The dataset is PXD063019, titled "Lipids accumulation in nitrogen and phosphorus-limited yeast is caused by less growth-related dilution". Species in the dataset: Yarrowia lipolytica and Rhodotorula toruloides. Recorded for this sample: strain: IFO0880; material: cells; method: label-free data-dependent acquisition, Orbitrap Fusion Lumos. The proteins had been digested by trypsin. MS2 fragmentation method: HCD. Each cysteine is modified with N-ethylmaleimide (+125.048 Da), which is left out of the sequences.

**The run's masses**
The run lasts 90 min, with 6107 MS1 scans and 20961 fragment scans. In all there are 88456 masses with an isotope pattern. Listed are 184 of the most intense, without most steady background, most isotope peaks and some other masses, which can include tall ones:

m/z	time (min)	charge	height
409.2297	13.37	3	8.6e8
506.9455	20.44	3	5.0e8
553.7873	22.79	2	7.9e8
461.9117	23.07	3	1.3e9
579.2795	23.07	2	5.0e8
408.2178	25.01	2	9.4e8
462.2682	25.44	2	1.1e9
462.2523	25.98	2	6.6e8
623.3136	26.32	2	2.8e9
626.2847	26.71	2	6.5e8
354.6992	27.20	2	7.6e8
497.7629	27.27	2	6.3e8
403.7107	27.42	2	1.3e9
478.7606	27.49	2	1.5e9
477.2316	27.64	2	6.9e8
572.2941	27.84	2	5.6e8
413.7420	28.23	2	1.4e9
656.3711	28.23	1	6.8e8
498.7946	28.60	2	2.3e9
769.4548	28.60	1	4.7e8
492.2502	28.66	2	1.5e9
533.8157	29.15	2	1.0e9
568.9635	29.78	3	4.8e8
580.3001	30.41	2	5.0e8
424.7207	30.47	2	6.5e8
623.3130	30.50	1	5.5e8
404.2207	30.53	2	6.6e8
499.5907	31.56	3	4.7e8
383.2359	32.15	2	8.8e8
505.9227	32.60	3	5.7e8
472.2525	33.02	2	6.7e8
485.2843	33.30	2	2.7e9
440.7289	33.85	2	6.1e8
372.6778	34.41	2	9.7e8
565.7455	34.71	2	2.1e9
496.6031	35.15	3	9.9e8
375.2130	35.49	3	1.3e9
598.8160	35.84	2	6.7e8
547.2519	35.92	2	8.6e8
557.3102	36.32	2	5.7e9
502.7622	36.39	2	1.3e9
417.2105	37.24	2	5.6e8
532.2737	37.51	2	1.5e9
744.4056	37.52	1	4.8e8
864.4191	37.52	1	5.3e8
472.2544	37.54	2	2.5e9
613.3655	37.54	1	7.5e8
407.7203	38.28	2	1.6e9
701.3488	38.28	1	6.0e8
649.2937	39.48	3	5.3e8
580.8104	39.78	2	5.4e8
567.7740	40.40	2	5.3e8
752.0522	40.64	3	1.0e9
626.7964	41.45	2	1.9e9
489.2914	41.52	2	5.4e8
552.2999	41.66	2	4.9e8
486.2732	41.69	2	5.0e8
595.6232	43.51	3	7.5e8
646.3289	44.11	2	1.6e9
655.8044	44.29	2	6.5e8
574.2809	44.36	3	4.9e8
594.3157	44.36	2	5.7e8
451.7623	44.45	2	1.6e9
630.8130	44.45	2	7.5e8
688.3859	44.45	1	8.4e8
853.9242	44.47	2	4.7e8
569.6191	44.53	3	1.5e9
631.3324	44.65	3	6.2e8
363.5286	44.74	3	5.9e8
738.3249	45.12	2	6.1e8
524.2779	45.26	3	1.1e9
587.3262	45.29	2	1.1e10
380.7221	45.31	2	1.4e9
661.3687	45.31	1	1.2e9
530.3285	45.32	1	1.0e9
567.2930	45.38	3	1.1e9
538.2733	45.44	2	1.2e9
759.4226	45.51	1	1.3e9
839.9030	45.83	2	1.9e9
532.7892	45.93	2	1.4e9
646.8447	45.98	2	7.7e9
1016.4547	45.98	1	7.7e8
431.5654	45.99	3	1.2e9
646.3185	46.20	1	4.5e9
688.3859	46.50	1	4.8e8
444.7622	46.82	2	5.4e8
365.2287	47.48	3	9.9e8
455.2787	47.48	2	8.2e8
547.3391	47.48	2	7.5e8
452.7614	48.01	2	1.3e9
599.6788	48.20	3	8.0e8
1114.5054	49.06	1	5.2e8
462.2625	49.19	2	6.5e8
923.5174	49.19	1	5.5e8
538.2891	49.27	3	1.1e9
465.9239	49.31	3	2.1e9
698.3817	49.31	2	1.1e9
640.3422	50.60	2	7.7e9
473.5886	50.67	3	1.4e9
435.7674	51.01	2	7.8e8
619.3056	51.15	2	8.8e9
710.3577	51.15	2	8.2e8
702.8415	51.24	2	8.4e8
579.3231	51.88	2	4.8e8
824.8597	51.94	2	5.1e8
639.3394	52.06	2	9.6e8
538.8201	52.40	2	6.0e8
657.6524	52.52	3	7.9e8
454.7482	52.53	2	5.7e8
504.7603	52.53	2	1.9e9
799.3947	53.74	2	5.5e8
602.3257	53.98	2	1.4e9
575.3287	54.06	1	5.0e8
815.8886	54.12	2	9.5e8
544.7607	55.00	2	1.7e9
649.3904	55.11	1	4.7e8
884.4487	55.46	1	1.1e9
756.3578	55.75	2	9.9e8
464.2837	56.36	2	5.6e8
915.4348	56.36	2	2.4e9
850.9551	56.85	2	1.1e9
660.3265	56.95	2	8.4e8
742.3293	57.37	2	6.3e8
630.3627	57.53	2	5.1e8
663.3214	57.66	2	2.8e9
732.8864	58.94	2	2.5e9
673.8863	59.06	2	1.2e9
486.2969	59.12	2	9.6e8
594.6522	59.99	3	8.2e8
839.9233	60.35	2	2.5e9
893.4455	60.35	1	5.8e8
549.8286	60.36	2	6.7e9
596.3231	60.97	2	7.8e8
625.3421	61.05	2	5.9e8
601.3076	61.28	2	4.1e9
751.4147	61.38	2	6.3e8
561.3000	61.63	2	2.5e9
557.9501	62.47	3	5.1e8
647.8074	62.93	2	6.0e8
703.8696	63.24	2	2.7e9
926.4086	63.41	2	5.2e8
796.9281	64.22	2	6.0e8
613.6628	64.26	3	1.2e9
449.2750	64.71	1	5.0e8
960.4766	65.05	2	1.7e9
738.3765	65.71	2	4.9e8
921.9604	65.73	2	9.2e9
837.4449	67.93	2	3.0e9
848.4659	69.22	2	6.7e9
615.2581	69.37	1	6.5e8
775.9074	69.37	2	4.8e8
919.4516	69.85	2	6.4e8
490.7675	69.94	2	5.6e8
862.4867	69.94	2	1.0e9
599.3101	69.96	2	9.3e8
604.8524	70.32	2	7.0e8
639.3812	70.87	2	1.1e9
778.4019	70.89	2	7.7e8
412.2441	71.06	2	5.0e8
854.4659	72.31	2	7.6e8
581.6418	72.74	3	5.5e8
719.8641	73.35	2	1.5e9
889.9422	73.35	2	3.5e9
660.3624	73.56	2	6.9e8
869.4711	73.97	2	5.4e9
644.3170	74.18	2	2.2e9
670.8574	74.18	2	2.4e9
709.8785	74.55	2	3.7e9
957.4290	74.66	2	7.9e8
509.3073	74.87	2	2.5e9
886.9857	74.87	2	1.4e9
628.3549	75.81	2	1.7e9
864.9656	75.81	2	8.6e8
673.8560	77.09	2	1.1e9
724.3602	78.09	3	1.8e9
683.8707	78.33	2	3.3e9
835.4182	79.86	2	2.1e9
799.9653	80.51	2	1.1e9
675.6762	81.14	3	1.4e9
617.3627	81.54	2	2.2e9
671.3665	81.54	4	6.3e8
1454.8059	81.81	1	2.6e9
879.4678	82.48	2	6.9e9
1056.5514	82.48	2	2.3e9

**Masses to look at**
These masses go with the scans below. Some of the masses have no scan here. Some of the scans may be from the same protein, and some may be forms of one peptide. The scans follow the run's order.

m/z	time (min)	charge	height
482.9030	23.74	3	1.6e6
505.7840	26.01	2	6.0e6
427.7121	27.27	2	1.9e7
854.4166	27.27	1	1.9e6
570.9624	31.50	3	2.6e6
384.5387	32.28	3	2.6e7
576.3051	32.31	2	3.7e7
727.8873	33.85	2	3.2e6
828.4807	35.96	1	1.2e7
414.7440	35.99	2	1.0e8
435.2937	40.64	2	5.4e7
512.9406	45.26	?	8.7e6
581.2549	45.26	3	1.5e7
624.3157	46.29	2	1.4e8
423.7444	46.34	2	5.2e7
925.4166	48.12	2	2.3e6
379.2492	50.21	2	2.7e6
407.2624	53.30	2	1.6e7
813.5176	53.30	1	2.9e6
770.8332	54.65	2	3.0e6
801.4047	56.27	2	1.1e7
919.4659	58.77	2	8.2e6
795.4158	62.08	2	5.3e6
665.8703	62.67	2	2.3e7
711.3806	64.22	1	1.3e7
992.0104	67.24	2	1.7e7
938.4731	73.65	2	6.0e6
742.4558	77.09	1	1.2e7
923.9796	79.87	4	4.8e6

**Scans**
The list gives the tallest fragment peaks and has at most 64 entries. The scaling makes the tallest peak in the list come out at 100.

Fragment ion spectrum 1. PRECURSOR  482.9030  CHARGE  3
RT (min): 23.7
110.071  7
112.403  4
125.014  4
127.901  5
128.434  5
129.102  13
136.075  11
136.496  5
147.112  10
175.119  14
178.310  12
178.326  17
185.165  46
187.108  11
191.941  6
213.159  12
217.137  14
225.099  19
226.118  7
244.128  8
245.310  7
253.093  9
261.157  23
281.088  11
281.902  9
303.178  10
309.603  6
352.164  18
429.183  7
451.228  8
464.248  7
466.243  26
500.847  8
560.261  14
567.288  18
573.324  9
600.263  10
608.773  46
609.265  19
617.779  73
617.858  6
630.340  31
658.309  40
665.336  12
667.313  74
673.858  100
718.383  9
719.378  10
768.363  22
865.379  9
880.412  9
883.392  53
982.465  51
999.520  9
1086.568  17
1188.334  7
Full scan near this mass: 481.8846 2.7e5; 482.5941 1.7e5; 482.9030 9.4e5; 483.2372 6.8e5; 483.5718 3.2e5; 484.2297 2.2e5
Fragment ions:
110.071: imm H
136.075: imm Y
175.119: y1
185.165: a2
213.159: b2
225.099: DH-CO internal
253.093: DH internal
303.178: y2
352.164: VDH internal
451.228: VDHV internal
466.243: y3
560.261: y9++
567.288: y4
608.773: y10-H2O++
609.265: y10-NH3++
617.779: y10++
658.309: y11-H2O++
667.313: y11++
768.363: y6
865.379: y7-H2O
880.412: b8
883.392: y7
982.465: y8
Matches:
- IVDHVDSNTYQR (0.99)

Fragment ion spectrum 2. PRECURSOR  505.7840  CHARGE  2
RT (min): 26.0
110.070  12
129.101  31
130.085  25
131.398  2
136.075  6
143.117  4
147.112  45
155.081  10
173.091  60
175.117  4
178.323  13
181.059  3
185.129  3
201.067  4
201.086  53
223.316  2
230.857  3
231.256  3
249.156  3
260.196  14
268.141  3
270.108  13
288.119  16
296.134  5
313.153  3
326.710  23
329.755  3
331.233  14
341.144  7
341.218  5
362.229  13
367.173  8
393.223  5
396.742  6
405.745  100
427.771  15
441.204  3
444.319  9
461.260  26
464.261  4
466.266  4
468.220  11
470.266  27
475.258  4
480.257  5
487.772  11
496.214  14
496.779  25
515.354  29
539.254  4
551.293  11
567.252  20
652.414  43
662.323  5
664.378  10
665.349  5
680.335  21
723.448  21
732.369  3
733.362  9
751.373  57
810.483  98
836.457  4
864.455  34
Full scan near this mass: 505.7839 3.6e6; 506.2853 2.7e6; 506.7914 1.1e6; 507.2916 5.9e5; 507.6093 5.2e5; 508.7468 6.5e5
Fragment ions:
110.070: imm H
129.101: y1-H2O
130.085: y1-NH3
147.112: y1
173.091: a2
185.129: AL internal
201.086: b2
260.196: y2
270.108: b3-H2O
288.119: b3
296.134: SAH internal
326.710: y6++
331.233: y3
341.144: b4-H2O
362.229: y7++
367.173: SAHA internal
393.223: AHAL internal
396.742: y8-H2O++
405.745: y8++
444.319: y4
461.260: y9-H2O++
468.220: a5
470.266: y9++
496.214: b5
496.779: precursor-H2O++
515.354: y5
539.254: a6
567.252: b6
652.414: y6
662.323: b7-H2O
680.335: b7
723.448: y7
733.362: b8-H2O
751.373: b8
810.483: y8
836.457: a9
864.455: b9
Matches:
- AESAHALALK (0.99)

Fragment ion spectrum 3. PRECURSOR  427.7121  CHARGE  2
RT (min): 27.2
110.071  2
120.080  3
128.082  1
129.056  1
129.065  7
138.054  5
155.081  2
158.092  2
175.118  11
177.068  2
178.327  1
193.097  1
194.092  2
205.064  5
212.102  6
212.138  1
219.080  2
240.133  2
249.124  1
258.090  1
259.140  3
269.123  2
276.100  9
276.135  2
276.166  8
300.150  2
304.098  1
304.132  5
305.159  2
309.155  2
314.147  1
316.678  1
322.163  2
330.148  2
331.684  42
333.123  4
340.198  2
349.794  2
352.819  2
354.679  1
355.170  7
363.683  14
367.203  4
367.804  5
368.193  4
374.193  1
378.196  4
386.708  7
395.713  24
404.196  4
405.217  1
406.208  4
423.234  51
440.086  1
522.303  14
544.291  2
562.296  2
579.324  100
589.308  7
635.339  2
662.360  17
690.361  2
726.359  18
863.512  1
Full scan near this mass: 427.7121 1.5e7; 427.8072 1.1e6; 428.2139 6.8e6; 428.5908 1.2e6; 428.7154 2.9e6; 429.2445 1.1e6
Fragment ions:
120.080: imm F
129.065: b2
158.092: y1-NH3
175.118: y1
177.068: M(+15.99)G-CO internal
205.064: M(+15.99)G internal
212.102: b3-CH4SO
219.080: AM(+15.99) internal
249.124: FT internal
258.090: b3-H2O
259.140: y2-NH3
269.123: b4-CH4SO
276.100: b3
276.166: y2
304.132: M(+15.99)GV internal
331.684: y6-CH4SO++
333.123: b4
354.679: y6-H2O++
355.170: y6-NH3++
363.683: y6++
368.193: b5-CH4SO
395.713: precursor-CH4SO++
406.208: y3-NH3
423.234: y3
522.303: y4
562.296: y5-NH3
579.324: y5
662.360: y6-CH4SO
726.359: y6
Matches:
- GAM(+15.99)GVFTR (0.99)

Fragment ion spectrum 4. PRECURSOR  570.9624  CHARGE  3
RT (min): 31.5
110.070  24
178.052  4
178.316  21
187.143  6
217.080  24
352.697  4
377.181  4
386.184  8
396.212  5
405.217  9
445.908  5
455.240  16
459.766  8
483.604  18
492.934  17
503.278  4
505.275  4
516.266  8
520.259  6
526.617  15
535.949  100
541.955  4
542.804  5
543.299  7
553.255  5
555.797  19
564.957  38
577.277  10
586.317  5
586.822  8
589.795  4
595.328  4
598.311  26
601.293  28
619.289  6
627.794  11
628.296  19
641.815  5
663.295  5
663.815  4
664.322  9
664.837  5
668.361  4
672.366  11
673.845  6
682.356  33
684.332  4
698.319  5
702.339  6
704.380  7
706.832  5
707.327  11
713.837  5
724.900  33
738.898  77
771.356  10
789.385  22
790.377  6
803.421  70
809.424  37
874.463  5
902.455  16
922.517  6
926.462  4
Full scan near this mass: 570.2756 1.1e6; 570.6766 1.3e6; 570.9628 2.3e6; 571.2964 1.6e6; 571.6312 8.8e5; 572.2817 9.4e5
Fragment ions:
110.070: imm H
217.080: y2-H2O
386.184: b7-H2O++
396.212: y7-H2O++
405.217: y7++
505.275: y9++
516.266: y5
520.259: b9++
555.797: y10++
564.957: precursor-H2O+++
589.795: b10-NH3++
598.311: b10++
601.293: b5
672.366: y6
673.845: b12-NH3++
682.356: b12++
684.332: b6-H2O
702.339: b6
738.898: b13++
771.356: b7-H2O
803.421: b14++
809.424: y7
874.463: a8
902.455: b8
922.517: y8
Matches:
- LRESDTSLHRPALES (0.99)

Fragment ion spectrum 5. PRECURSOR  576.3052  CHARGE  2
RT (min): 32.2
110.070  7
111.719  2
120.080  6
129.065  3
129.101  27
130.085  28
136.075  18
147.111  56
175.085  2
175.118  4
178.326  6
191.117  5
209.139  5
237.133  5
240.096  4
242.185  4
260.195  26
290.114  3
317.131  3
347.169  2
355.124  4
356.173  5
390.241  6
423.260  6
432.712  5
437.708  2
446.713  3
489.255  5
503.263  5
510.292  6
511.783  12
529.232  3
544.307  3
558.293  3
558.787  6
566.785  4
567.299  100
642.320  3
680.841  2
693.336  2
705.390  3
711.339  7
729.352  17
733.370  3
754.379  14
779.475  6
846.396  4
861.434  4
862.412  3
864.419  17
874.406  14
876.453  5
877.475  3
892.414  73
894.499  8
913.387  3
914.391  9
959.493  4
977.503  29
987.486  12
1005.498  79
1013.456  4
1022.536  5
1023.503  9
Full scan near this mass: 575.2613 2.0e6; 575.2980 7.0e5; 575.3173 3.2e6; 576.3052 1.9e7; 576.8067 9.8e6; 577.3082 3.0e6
Fragment ions:
129.101: y1-H2O
130.085: y1-NH3
136.075: imm Y
147.111: y1
240.096: b2-H2O
242.185: y2-H2O
260.195: y2
355.124: b3-H2O
356.173: b6-H2O++
390.241: y6++
423.260: y3
437.708: b7-H2O++
446.713: b7++
510.292: y4
511.783: y8++
529.232: b4
567.299: precursor-H2O++
642.320: b5
711.339: b6-H2O
729.352: b6
779.475: y6
864.419: a7
874.406: b7-H2O
877.475: y7-NH3
892.414: b7
894.499: y7
977.503: a8
987.486: b8-H2O
1005.498: b8
Matches:
- EQDRLSYLK (0.99)

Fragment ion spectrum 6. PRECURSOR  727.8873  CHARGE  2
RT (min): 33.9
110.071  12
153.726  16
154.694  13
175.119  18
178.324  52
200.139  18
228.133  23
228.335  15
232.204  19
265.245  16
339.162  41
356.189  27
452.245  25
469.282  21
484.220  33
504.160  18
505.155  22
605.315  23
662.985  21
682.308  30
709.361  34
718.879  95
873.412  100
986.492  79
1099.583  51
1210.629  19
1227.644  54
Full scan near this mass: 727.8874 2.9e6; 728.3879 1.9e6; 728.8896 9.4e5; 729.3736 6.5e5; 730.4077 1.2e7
Fragment ions:
175.119: y1
200.139: a2
228.133: b2
339.162: b3-NH3
356.189: b3
452.245: b4-NH3
469.282: b4
605.315: y10-H2O++
718.879: precursor-H2O++
873.412: y7
986.492: y8
1099.583: y9
1210.629: y10-NH3
1227.644: y10
Matches:
- QVQIINQQEAQR (0.90)

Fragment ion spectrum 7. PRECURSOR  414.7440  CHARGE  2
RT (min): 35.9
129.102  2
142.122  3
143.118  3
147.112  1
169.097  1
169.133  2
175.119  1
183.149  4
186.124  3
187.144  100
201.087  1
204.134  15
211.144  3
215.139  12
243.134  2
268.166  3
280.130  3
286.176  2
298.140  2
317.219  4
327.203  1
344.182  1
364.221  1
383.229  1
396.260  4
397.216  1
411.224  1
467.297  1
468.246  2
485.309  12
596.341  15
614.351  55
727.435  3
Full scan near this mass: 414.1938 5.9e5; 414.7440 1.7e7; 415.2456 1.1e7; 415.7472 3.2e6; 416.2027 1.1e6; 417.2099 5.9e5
Fragment ions:
129.102: y1-H2O
147.112: y1
169.097: AP internal
183.149: PL-CO internal
186.124: y2-H2O
187.144: a2
201.087: EA internal
204.134: y2
211.144: PL internal
215.139: b2
243.134: IE internal
268.166: PLG internal
280.130: EAP-H2O internal
298.140: EAP internal
317.219: y3
344.182: b3
364.221: y7++
396.260: y4-H2O
411.224: IEAP internal
485.309: y5
596.341: y6-H2O
614.351: y6
727.435: y7
Matches:
- TIEAPLGK (0.99)

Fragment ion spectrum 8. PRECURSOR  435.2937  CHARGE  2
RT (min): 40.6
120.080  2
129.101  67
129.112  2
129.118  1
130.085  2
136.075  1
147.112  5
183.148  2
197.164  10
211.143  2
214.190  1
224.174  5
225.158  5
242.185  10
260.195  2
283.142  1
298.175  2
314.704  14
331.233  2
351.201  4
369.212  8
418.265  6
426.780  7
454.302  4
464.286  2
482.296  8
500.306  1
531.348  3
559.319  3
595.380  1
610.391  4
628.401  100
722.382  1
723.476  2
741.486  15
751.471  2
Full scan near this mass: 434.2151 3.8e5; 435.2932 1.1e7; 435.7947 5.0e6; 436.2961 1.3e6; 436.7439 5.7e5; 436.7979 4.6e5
Fragment ions:
129.101: y1-H2O
130.085: y1-NH3
147.112: y1
183.148: LP-CO internal
211.143: LP internal
214.190: a2
224.174: b2-H2O
225.158: b2-NH3
242.185: b2
260.195: y2
298.175: PLS internal
314.704: y6++
331.233: y3
369.212: PLSA internal
418.265: y4
426.780: precursor-NH3++
482.296: PLSAL internal
531.348: y5
610.391: b6
628.401: y6
723.476: b7
741.486: y7
Matches:
- KLPLSALK (0.99)

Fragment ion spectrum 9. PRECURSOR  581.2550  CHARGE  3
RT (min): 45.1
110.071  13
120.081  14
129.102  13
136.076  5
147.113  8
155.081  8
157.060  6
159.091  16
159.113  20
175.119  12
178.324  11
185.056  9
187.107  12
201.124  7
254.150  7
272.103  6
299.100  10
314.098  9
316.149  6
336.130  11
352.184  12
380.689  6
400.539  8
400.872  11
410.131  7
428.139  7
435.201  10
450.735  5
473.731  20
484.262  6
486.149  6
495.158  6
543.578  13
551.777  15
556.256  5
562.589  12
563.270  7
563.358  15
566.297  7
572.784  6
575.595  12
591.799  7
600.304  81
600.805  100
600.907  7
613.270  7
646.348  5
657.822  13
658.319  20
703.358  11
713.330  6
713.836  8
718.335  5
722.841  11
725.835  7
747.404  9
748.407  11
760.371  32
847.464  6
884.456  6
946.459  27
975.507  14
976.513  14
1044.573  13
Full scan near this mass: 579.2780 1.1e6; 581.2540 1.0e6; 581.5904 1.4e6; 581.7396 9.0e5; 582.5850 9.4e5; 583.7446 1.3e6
Fragment ions:
110.071: imm H
136.076: imm Y
159.091: imm W
175.119: y1
254.150: PGV internal
299.100: b4-H2O
314.098: SDE(-18.01) internal
352.184: y5++
380.689: y6++
410.131: b5-H2O
428.139: b5
473.731: y7++
551.777: y9++
566.297: y4
591.799: y10-NH3++
600.304: y10++
600.805: y10++ 13C
657.822: y11++
658.319: y11++ 13C
703.358: y5
713.330: y12++
713.836: y12++ 13C
760.371: y6
946.459: y7
Matches:
- GGSDE(-18.01)DPGVWGHEYVR (0.65)
- GGSD(-18.01)EDPGVWGHEYVR (0.15)
- GGS(-18.01)DEDPGVWGHEYVR (0.10)
Same sequence; the site is what is uncertain.

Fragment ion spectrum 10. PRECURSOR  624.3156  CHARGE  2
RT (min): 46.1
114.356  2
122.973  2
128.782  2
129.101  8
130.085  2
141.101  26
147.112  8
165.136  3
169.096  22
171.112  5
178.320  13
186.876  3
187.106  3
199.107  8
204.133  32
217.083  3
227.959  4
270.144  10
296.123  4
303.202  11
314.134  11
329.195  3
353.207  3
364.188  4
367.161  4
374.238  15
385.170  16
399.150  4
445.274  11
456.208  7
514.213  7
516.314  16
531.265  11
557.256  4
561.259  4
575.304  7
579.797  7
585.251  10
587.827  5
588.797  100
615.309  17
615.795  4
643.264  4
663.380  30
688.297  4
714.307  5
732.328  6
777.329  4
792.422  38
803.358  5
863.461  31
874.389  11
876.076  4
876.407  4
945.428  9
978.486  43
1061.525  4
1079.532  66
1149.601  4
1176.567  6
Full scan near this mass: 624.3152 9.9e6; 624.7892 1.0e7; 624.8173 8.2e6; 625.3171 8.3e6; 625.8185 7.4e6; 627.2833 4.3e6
Fragment ions:
129.101: y1-H2O
130.085: y1-NH3
141.101: a2
147.112: y1
169.096: b2
171.112: AV internal
187.106: y2-NH3
199.107: PT internal
204.133: y2
217.083: TD internal
270.144: b3
296.123: PTD-H2O internal
303.202: y3
314.134: PTD internal
367.161: b4-H2O
374.238: y4
385.170: b4
445.274: y5
456.208: b5
514.213: PTDAE internal
516.314: y6
531.265: y11-H2O++
557.256: a6
579.797: y12-H2O++
585.251: b6
588.797: y12++
615.309: precursor-H2O++
615.795: precursor-NH3++
663.380: y7
714.307: b7-H2O
792.422: y8
803.358: b8
863.461: y9
874.389: b9
945.428: b10
978.486: y10
1061.525: y11-H2O
1079.532: y11
Matches:
- APTDAEFAAAVGK (0.99)

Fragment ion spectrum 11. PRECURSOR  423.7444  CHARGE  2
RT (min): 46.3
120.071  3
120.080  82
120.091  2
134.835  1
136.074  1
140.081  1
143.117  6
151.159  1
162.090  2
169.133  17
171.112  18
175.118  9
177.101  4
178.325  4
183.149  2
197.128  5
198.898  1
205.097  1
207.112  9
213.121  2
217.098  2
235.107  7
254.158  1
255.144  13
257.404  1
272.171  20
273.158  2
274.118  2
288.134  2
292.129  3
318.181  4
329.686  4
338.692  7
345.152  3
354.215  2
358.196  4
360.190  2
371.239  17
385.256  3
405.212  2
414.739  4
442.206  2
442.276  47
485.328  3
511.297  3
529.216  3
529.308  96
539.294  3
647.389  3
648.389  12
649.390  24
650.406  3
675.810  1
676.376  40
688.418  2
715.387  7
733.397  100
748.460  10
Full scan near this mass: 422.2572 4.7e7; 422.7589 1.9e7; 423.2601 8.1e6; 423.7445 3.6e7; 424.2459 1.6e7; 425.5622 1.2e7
Fragment ions:
120.080: imm F
143.117: a2
169.133: VP-CO internal
171.112: b2
175.118: y1
177.101: GF-CO internal
197.128: VP internal
205.097: GF internal
207.112: FS-CO internal
217.098: FS-H2O internal
235.107: FS internal
255.144: y2-NH3
272.171: y2
274.118: GFS-H2O internal
292.129: GFS internal
318.181: b3
329.686: y6-H2O++
338.692: y6++
354.215: y3-NH3
358.196: y7-H2O++
371.239: y3
405.212: b4
414.739: precursor-H2O++
442.276: y4
511.297: y5-H2O
529.308: y5
676.376: y6
715.387: y7-H2O
733.397: y7
Matches:
- LGFSAVPR (0.99)

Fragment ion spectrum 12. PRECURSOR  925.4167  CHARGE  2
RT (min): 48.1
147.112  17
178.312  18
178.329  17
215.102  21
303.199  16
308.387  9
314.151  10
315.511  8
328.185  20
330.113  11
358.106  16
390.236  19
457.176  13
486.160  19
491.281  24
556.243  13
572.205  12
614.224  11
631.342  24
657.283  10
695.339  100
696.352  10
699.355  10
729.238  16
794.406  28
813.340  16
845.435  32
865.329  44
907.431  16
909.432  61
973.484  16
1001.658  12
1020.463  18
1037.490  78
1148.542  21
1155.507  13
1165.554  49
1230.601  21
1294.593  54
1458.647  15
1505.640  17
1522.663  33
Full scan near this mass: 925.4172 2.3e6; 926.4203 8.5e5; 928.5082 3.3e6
Fragment ions:
147.112: y1
215.102: b2
303.199: y3
328.185: b3
330.113: CE-CO internal
358.106: CE internal
390.236: y4
457.176: DIC internal
486.160: CEQ internal
491.281: y5
556.243: b4
614.224: CEQQ internal
631.342: y7-CH4SO
695.339: y7
794.406: y8
813.340: b6
845.435: y9-CH4SO
909.432: y9
1020.463: y10-NH3
1037.490: y10
1155.507: b9
1165.554: y11
1230.601: y12-CH4SO
1294.593: y12
1458.647: y13-CH4SO
1505.640: y13-NH3
1522.663: y13
Matches:
- VDICEQQDVGM(+15.99)TSGVK (0.99)

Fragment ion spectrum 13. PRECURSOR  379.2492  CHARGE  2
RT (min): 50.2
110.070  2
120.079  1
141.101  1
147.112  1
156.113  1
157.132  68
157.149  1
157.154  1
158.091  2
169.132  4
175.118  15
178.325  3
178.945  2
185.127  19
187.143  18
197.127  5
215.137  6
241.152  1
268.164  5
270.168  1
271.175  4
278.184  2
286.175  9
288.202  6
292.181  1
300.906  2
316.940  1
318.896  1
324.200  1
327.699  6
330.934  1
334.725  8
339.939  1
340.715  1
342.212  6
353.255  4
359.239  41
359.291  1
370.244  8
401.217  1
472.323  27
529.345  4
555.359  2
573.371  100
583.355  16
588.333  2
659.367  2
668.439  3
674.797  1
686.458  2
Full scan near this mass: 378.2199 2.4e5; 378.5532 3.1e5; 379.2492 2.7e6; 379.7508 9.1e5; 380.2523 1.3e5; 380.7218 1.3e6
Fragment ions:
157.132: a2
158.091: y1-NH3
175.118: y1
185.127: b2
187.143: LT-CO internal
197.127: LT-H2O internal
215.137: LT internal
268.164: b3-H2O
271.175: y2-NH3
278.184: y5-H2O++
286.175: b3
288.202: y2
334.725: y6-H2O++
342.212: y3-NH3
359.239: y3
370.244: precursor-H2O++
472.323: y4
555.359: y5-H2O
573.371: y5
668.439: y6-H2O
686.458: y6
Matches:
- ALTLALR (0.60)
- ALTIAIR (0.35)
The sequence fits with Ile and with Leu.

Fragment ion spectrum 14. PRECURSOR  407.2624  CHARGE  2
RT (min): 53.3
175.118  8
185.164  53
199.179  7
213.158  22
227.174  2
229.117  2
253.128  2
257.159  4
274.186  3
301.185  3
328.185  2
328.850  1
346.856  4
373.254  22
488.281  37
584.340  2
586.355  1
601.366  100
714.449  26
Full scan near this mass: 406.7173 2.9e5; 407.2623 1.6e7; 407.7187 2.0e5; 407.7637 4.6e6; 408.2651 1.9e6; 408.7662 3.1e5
Fragment ions:
175.118: y1
185.164: a2
199.179: LI-CO internal
213.158: b2
227.174: LI internal
229.117: ID internal
257.159: y2-NH3
274.186: y2
301.185: y5++
328.185: IDV internal
373.254: y3
488.281: y4
584.340: y5-NH3
601.366: y5
714.449: y6
Matches:
- VLIDVVR (0.99)

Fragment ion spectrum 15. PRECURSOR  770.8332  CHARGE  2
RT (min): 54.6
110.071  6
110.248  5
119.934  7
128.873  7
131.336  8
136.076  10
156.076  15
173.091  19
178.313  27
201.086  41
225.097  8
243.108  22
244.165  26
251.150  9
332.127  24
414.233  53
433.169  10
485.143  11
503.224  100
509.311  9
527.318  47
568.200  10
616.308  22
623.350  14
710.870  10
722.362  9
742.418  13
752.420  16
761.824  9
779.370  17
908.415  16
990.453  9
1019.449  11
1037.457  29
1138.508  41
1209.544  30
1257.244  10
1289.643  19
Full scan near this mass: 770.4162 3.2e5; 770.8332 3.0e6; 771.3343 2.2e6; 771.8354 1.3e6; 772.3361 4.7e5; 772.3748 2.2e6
Fragment ions:
110.071: imm H
136.076: imm Y
156.076: y1
173.091: a2
201.086: b2
225.097: y2-H2O
243.108: y2
332.127: b3
503.224: y4
616.308: y5
761.824: precursor-H2O++
779.370: y6
908.415: y7
1019.449: y8-H2O
1037.457: y8
1138.508: y9
1209.544: y10
Matches:
- AEMATEEYLPYSH (0.99)

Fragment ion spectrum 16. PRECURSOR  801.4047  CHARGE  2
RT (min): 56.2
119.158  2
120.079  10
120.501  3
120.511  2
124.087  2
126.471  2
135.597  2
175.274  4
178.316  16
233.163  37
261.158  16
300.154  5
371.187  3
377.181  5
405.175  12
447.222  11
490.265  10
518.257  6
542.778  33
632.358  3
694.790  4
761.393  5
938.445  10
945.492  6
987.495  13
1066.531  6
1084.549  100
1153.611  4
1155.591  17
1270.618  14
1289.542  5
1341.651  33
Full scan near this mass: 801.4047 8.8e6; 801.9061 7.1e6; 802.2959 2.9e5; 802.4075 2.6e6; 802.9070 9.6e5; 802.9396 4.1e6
Fragment ions:
120.079: imm F
233.163: a2
261.158: b2
300.154: IAD internal
447.222: b4
490.265: a5
518.257: b5
542.778: y10++
632.358: y6
761.393: y7
987.495: y9
1066.531: y10-H2O
1084.549: y10
1155.591: y11
1270.618: y12
1341.651: y13
Matches:
- FIADAPPEEGVTLDK (0.99)

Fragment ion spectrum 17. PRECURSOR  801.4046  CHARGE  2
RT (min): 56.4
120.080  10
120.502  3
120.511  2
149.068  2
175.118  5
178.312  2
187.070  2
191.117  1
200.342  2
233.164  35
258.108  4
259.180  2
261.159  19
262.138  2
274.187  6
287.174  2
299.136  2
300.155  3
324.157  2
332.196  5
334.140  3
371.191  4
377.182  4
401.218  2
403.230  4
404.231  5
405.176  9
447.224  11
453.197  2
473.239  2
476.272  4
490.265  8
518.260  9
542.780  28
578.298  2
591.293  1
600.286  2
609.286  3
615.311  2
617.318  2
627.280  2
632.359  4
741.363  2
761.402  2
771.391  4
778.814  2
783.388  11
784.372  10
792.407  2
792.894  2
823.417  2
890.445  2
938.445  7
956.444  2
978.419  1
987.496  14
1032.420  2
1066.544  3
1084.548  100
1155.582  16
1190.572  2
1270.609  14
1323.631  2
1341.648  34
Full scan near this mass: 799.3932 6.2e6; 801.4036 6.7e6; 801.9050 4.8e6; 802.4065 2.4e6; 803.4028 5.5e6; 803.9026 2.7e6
Same precursor as scan 16 and at about the same time. The peaks in common include scan 16's y6, y7, y9, y10, y10++, y11, y12 and y13.
Fragment ions:
120.080: imm F
187.070: AD internal
233.164: a2
258.108: ADA internal
261.159: b2
262.138: y2
300.155: IAD internal
324.157: PPE internal
332.196: b3
371.191: IADA internal
447.224: b4
453.197: PPEE internal
476.272: y4
490.265: a5
518.260: b5
542.780: y10++
578.298: y11++
609.286: PPEEGV internal
615.311: b6
632.359: y6
761.402: y7
792.894: precursor-NH3++
890.445: y8
987.496: y9
1066.544: y10-H2O
1084.548: y10
1155.582: y11
1270.609: y12
1323.631: y13-H2O
1341.648: y13
Matches:
- FIADAPPEEGVTLDK (0.99)

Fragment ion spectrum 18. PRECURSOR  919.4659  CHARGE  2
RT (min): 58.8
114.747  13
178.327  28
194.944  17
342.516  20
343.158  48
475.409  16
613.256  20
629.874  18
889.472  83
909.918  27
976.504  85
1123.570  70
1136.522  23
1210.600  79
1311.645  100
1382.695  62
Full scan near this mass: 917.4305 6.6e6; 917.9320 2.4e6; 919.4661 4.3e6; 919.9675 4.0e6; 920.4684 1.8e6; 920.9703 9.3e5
Fragment ions:
343.158: b3
889.472: y9
976.504: y10
1123.570: y11
1210.600: y12
1311.645: y13
1382.695: y14
Matches:
- VDQLATSFSPSSATAISR (0.90)

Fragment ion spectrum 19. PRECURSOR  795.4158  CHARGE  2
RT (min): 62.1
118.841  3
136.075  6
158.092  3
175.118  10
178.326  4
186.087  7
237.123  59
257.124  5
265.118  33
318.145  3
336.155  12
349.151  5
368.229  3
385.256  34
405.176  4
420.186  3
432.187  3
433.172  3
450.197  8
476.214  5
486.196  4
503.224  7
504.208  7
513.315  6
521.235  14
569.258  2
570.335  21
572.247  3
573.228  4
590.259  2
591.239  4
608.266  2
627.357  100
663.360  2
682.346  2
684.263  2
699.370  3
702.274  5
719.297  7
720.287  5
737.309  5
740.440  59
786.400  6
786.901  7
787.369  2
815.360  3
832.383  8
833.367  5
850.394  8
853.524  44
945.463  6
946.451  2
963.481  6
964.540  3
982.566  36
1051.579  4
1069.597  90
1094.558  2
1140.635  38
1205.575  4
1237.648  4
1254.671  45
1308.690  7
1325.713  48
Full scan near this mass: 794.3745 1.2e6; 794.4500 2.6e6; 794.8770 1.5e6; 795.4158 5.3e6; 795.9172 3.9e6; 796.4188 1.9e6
Fragment ions:
136.075: imm Y
158.092: y1-NH3
175.118: y1
186.087: AN internal
237.123: a2
257.124: ANA internal
265.118: b2
318.145: b3-H2O
336.155: b3
349.151: YAN internal
368.229: y3-NH3
385.256: y3
420.186: YANA internal
432.187: b4-H2O
433.172: b4-NH3
450.197: b4
503.224: b5-H2O
504.208: b5-NH3
513.315: y4
521.235: b5
570.335: y5
590.259: b6-H2O
591.239: b6-NH3
608.266: b6
627.357: y6
663.360: y13++
719.297: b7-H2O
720.287: b7-NH3
737.309: b7
740.440: y7
786.901: precursor-NH3++
832.383: b8-H2O
833.367: b8-NH3
850.394: b8
853.524: y8
945.463: b9-H2O
946.451: b9-NH3
963.481: b9
982.566: y9
1051.579: y10-H2O
1069.597: y10
1140.635: y11
1205.575: b12
1237.648: y12-NH3
1254.671: y12
1308.690: y13-NH3
1325.713: y13
Matches:
- TYANASELLGGQPLR (0.99)

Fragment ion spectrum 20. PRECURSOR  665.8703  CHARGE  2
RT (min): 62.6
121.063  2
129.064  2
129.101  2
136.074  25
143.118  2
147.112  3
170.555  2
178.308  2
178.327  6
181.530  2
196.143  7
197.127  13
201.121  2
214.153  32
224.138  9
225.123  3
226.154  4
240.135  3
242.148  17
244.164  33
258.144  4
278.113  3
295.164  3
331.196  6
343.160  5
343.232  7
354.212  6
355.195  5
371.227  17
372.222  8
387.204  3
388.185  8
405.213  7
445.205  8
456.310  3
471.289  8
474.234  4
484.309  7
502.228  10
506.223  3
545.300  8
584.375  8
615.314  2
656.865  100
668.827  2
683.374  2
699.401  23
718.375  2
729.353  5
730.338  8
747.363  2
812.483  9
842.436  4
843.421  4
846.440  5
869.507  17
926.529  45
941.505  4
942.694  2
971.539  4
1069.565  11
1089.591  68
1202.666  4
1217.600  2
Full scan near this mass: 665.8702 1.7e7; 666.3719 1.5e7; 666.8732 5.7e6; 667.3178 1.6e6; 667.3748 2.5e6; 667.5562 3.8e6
Fragment ions:
129.101: y1-H2O
136.074: imm Y
147.112: y1
214.153: a2
224.138: b2-H2O
225.123: b2-NH3
226.154: y2-H2O
242.148: b2
244.164: y2
278.113: YGG internal
343.160: GGLD internal
354.212: y3-H2O
355.195: y3-NH3
372.222: y3
387.204: b3-H2O
388.185: b3-NH3
405.213: b3
445.205: b4-NH3
471.289: y4
502.228: b5-NH3
545.300: y10++
584.375: y5
615.314: b6-NH3
656.865: precursor-H2O++
699.401: y6
729.353: b7-H2O
730.338: b7-NH3
747.363: b7
812.483: y7
842.436: b8-H2O
843.421: b8-NH3
869.507: y8
926.529: y9
941.505: b9-H2O
1069.565: b10-H2O
1089.591: y10
1202.666: y11
Matches:
- QLYGGLDIVQPK (0.99)

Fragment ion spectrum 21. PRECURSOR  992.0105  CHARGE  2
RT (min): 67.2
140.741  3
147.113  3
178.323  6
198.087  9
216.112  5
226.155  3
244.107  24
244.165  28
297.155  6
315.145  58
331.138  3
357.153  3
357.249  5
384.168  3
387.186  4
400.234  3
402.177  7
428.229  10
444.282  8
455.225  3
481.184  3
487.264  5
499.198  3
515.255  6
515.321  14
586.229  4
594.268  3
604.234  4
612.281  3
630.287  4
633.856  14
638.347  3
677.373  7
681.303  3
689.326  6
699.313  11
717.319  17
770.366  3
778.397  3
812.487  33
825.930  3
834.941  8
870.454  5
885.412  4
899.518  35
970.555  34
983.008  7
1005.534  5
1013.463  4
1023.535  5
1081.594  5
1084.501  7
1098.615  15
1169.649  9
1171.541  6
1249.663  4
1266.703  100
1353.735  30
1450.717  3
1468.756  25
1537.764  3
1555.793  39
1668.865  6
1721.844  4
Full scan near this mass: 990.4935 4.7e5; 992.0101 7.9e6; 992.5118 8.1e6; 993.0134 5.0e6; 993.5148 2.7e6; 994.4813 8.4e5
Fragment ions:
147.113: y1
216.112: a2
226.155: y2-H2O
244.107: b2
244.165: y2
297.155: PAQ internal
315.145: b3
357.249: y3
387.186: ALSD internal
400.234: a4
428.229: b4
444.282: y4
455.225: PAQAS internal
515.321: y5
612.281: b6-H2O
630.287: b6
633.856: y13++
677.373: y14++
689.326: a7
699.313: b7-H2O
717.319: b7
778.397: y16++
812.487: y8
825.930: y17-H2O++
834.941: y17++
870.454: y18++
885.412: b9
899.518: y9
970.555: y10
983.008: precursor-H2O++
1013.463: b10
1081.594: y11-NH3
1084.501: b11
1098.615: y11
1169.649: y12
1171.541: b12
1266.703: y13
1353.735: y14
1468.756: y15
1555.793: y16
1668.865: y17
1721.844: b18-H2O
Matches:
- GWALSDSPAQASPTVASLPK (0.99)

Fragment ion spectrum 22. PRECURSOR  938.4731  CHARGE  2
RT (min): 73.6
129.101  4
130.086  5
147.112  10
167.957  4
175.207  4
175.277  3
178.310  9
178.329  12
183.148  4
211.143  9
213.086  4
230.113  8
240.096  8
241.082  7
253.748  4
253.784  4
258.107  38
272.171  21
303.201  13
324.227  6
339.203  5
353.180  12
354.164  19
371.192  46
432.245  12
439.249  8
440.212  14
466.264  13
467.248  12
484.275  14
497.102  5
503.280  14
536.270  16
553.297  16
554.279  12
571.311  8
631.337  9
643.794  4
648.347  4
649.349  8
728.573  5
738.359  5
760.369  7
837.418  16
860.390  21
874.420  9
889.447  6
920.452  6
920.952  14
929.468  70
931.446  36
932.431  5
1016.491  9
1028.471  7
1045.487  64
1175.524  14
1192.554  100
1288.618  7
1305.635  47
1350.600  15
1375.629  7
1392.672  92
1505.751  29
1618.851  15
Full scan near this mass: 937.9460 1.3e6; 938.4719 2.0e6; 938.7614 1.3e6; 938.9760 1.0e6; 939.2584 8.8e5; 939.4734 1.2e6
Fragment ions:
129.101: y1-H2O
130.086: y1-NH3
147.112: y1
230.113: a2
240.096: b2-H2O
241.082: b2-NH3
258.107: b2
303.201: y3
353.180: b3-H2O
354.164: b3-NH3
371.192: b3
432.245: y4
466.264: b4-H2O
467.248: b4-NH3
484.275: b4
503.280: y5
553.297: b5-H2O
554.279: b5-NH3
571.311: b5
631.337: y6
874.420: y8
929.468: precursor-H2O++
931.446: y9
1028.471: y10-NH3
1045.487: y10
1175.524: y11-NH3
1192.554: y11
1288.618: y12-NH3
1305.635: y12
1375.629: y13-NH3
1392.672: y13
1505.751: y14
1618.851: y15
Matches:
- QELLSLFNGNEQAEGVK (0.99)

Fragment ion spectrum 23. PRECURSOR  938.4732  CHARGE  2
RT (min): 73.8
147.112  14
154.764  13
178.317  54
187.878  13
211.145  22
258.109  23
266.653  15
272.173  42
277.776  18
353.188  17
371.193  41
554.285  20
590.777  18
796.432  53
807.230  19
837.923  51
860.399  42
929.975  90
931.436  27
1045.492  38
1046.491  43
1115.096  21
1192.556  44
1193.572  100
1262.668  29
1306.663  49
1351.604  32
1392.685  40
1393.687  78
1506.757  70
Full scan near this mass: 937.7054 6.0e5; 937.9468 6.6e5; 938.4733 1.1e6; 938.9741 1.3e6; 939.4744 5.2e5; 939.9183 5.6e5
The same precursor as scan 22 and at about the same time. Shared peaks include scan 22's b2, b3, y1, y9, y10, y11 and y13.
Fragment ions:
147.112: y1
258.109: b2
353.188: b3-H2O
371.193: b3
554.285: b5-NH3
929.975: precursor-NH3++
931.436: y9
1045.492: y10
1046.491: y10 13C
1192.556: y11
1392.685: y13
Matches:
- QELLSLFNGNEQAEGVK (0.90)

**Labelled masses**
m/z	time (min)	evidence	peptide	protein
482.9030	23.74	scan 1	IVDHVDSNTYQR	26S proteasome regulatory subunit RPN1 (A0A0K3CM27)
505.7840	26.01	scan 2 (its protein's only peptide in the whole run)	AESAHALALK	Proteophosphoglycan ppg4 (A0A0K3CB23) (rests on one peptide)
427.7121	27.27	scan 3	GAM(+15.99)GVFTR	Ribosomal protein (A0A2T0AAZ1)
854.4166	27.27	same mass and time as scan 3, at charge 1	GAM(+15.99)GVFTR	Ribosomal protein (A0A2T0AAZ1)
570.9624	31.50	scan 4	LRESDTSLHRPALES	26S proteasome regulatory subunit RPN1 (A0A0K3CM27)
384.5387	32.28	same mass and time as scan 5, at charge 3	EQDRLSYLK	Ribosomal protein (A0A2T0AAZ1)
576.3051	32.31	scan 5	EQDRLSYLK	Ribosomal protein (A0A2T0AAZ1)
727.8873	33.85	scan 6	QVQIINQQEAQR	C3H1-type domain-containing protein (A0A2T0AIR5)
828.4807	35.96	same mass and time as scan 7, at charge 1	TIEAPLGK	26S proteasome regulatory subunit RPN1 (A0A0K3CM27)
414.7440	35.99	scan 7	TIEAPLGK	26S proteasome regulatory subunit RPN1 (A0A0K3CM27)
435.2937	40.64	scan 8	KLPLSALK	Glycylpeptide N-tetradecanoyltransferase (A0A2T0A6E8)
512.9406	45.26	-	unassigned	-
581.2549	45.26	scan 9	GGSDE(-18.01)DPGVWGHEYVR (site uncertain)	26S proteasome regulatory subunit RPN1 (A0A0K3CM27)
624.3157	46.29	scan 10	APTDAEFAAAVGK	a variant or close relative of Adenosylmethionine-8-amino-7-oxononanoate aminotransferase (A0A511KPF7)
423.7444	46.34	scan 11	LGFSAVPR	Glycylpeptide N-tetradecanoyltransferase (A0A2T0A6E8)
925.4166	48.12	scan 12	VDICEQQDVGM(+15.99)TSGVK	a variant or close relative of Adenosylmethionine-8-amino-7-oxononanoate aminotransferase (A0A511KPF7)
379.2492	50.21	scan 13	ALTLALR (I or L uncertain)	26S proteasome regulatory subunit RPN1 (A0A0K3CM27)
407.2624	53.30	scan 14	VLIDVVR	Adenosylmethionine-8-amino-7-oxononanoate aminotransferase (A0A511KPF7)
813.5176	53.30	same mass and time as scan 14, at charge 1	VLIDVVR	Adenosylmethionine-8-amino-7-oxononanoate aminotransferase (A0A511KPF7)
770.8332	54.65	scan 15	AEMATEEYLPYSH	26S proteasome regulatory subunit RPN1 (A0A0K3CM27)
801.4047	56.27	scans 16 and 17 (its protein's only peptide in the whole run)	FIADAPPEEGVTLDK	Peroxisomal ABC transporter (A0A511KME8) (rests on one peptide)
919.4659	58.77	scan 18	VDQLATSFSPSSATAISR	BY PROTMAP: gi|647395809|emb|CDR37525.1| RHTO0S02e15984g1_1 [Rhodosporidium toruloides] (A0A0K3CDD7)
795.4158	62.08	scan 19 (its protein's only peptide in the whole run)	TYANASELLGGQPLR	PSD1 (rests on one peptide)
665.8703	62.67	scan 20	QLYGGLDIVQPK	C3H1-type domain-containing protein (A0A2T0AIR5)
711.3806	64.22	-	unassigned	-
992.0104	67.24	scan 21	GWALSDSPAQASPTVASLPK	BY PROTMAP: gi|647395809|emb|CDR37525.1| RHTO0S02e15984g1_1 [Rhodosporidium toruloides] (A0A0K3CDD7)
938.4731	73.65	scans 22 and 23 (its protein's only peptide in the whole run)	QELLSLFNGNEQAEGVK	BY PROTMAP: gi|472582553|gb|EMS20231.1| DUF985 and Cupin, RmlC-type domain protein [Rhodosporidium toruloides NP11] gi|647399127|emb|CDR43612.1| RHTO0S08e03488g1_1 [Rhodosporidium toruloides] (A0A0K3CEM1) (rests on one peptide)
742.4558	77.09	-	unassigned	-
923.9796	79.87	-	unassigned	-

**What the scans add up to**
- Scans 1, 4, 7, 9, 13 and 15: 6 peptides of 26S proteasome regulatory subunit RPN1 (FGENESH: predicted gene_10.198, A0A0K3CM27). These scans cover residues 63-77, 193-208, 264-275, 312-318, 623-630 and 902-914 of its 940 residues.
- Scans 3 and 5: 2 peptides of Ribosomal protein (AAT19DRAFT_14200, A0A2T0AAZ1). These scans cover residues 70-77 and 169-177 of its 533 residues.
- Scans 6 and 20: 2 peptides of C3H1-type domain-containing protein (AAT19DRAFT_8957, A0A2T0AIR5). These scans cover residues 33-44 and 76-87 of its 361 residues.
- Scans 8 and 11: 2 peptides of Glycylpeptide N-tetradecanoyltransferase (AAT19DRAFT_15158, A0A2T0A6E8). These scans cover residues 88-95 and 390-397 of its 641 residues.
- Scans 10, 12 and 14: 3 peptides of Adenosylmethionine-8-amino-7-oxononanoate aminotransferase (Rt10032_c20g6275, A0A511KPF7) or of its close relatives.
- Scans 18 and 21: 2 peptides of BY PROTMAP: gi|647395809|emb|CDR37525.1| RHTO0S02e15984g1_1 [Rhodosporidium toruloides] (FGENESH: predicted gene_5.3, A0A0K3CDD7). These scans cover residues 872-891 and 896-913 of its 1122 residues.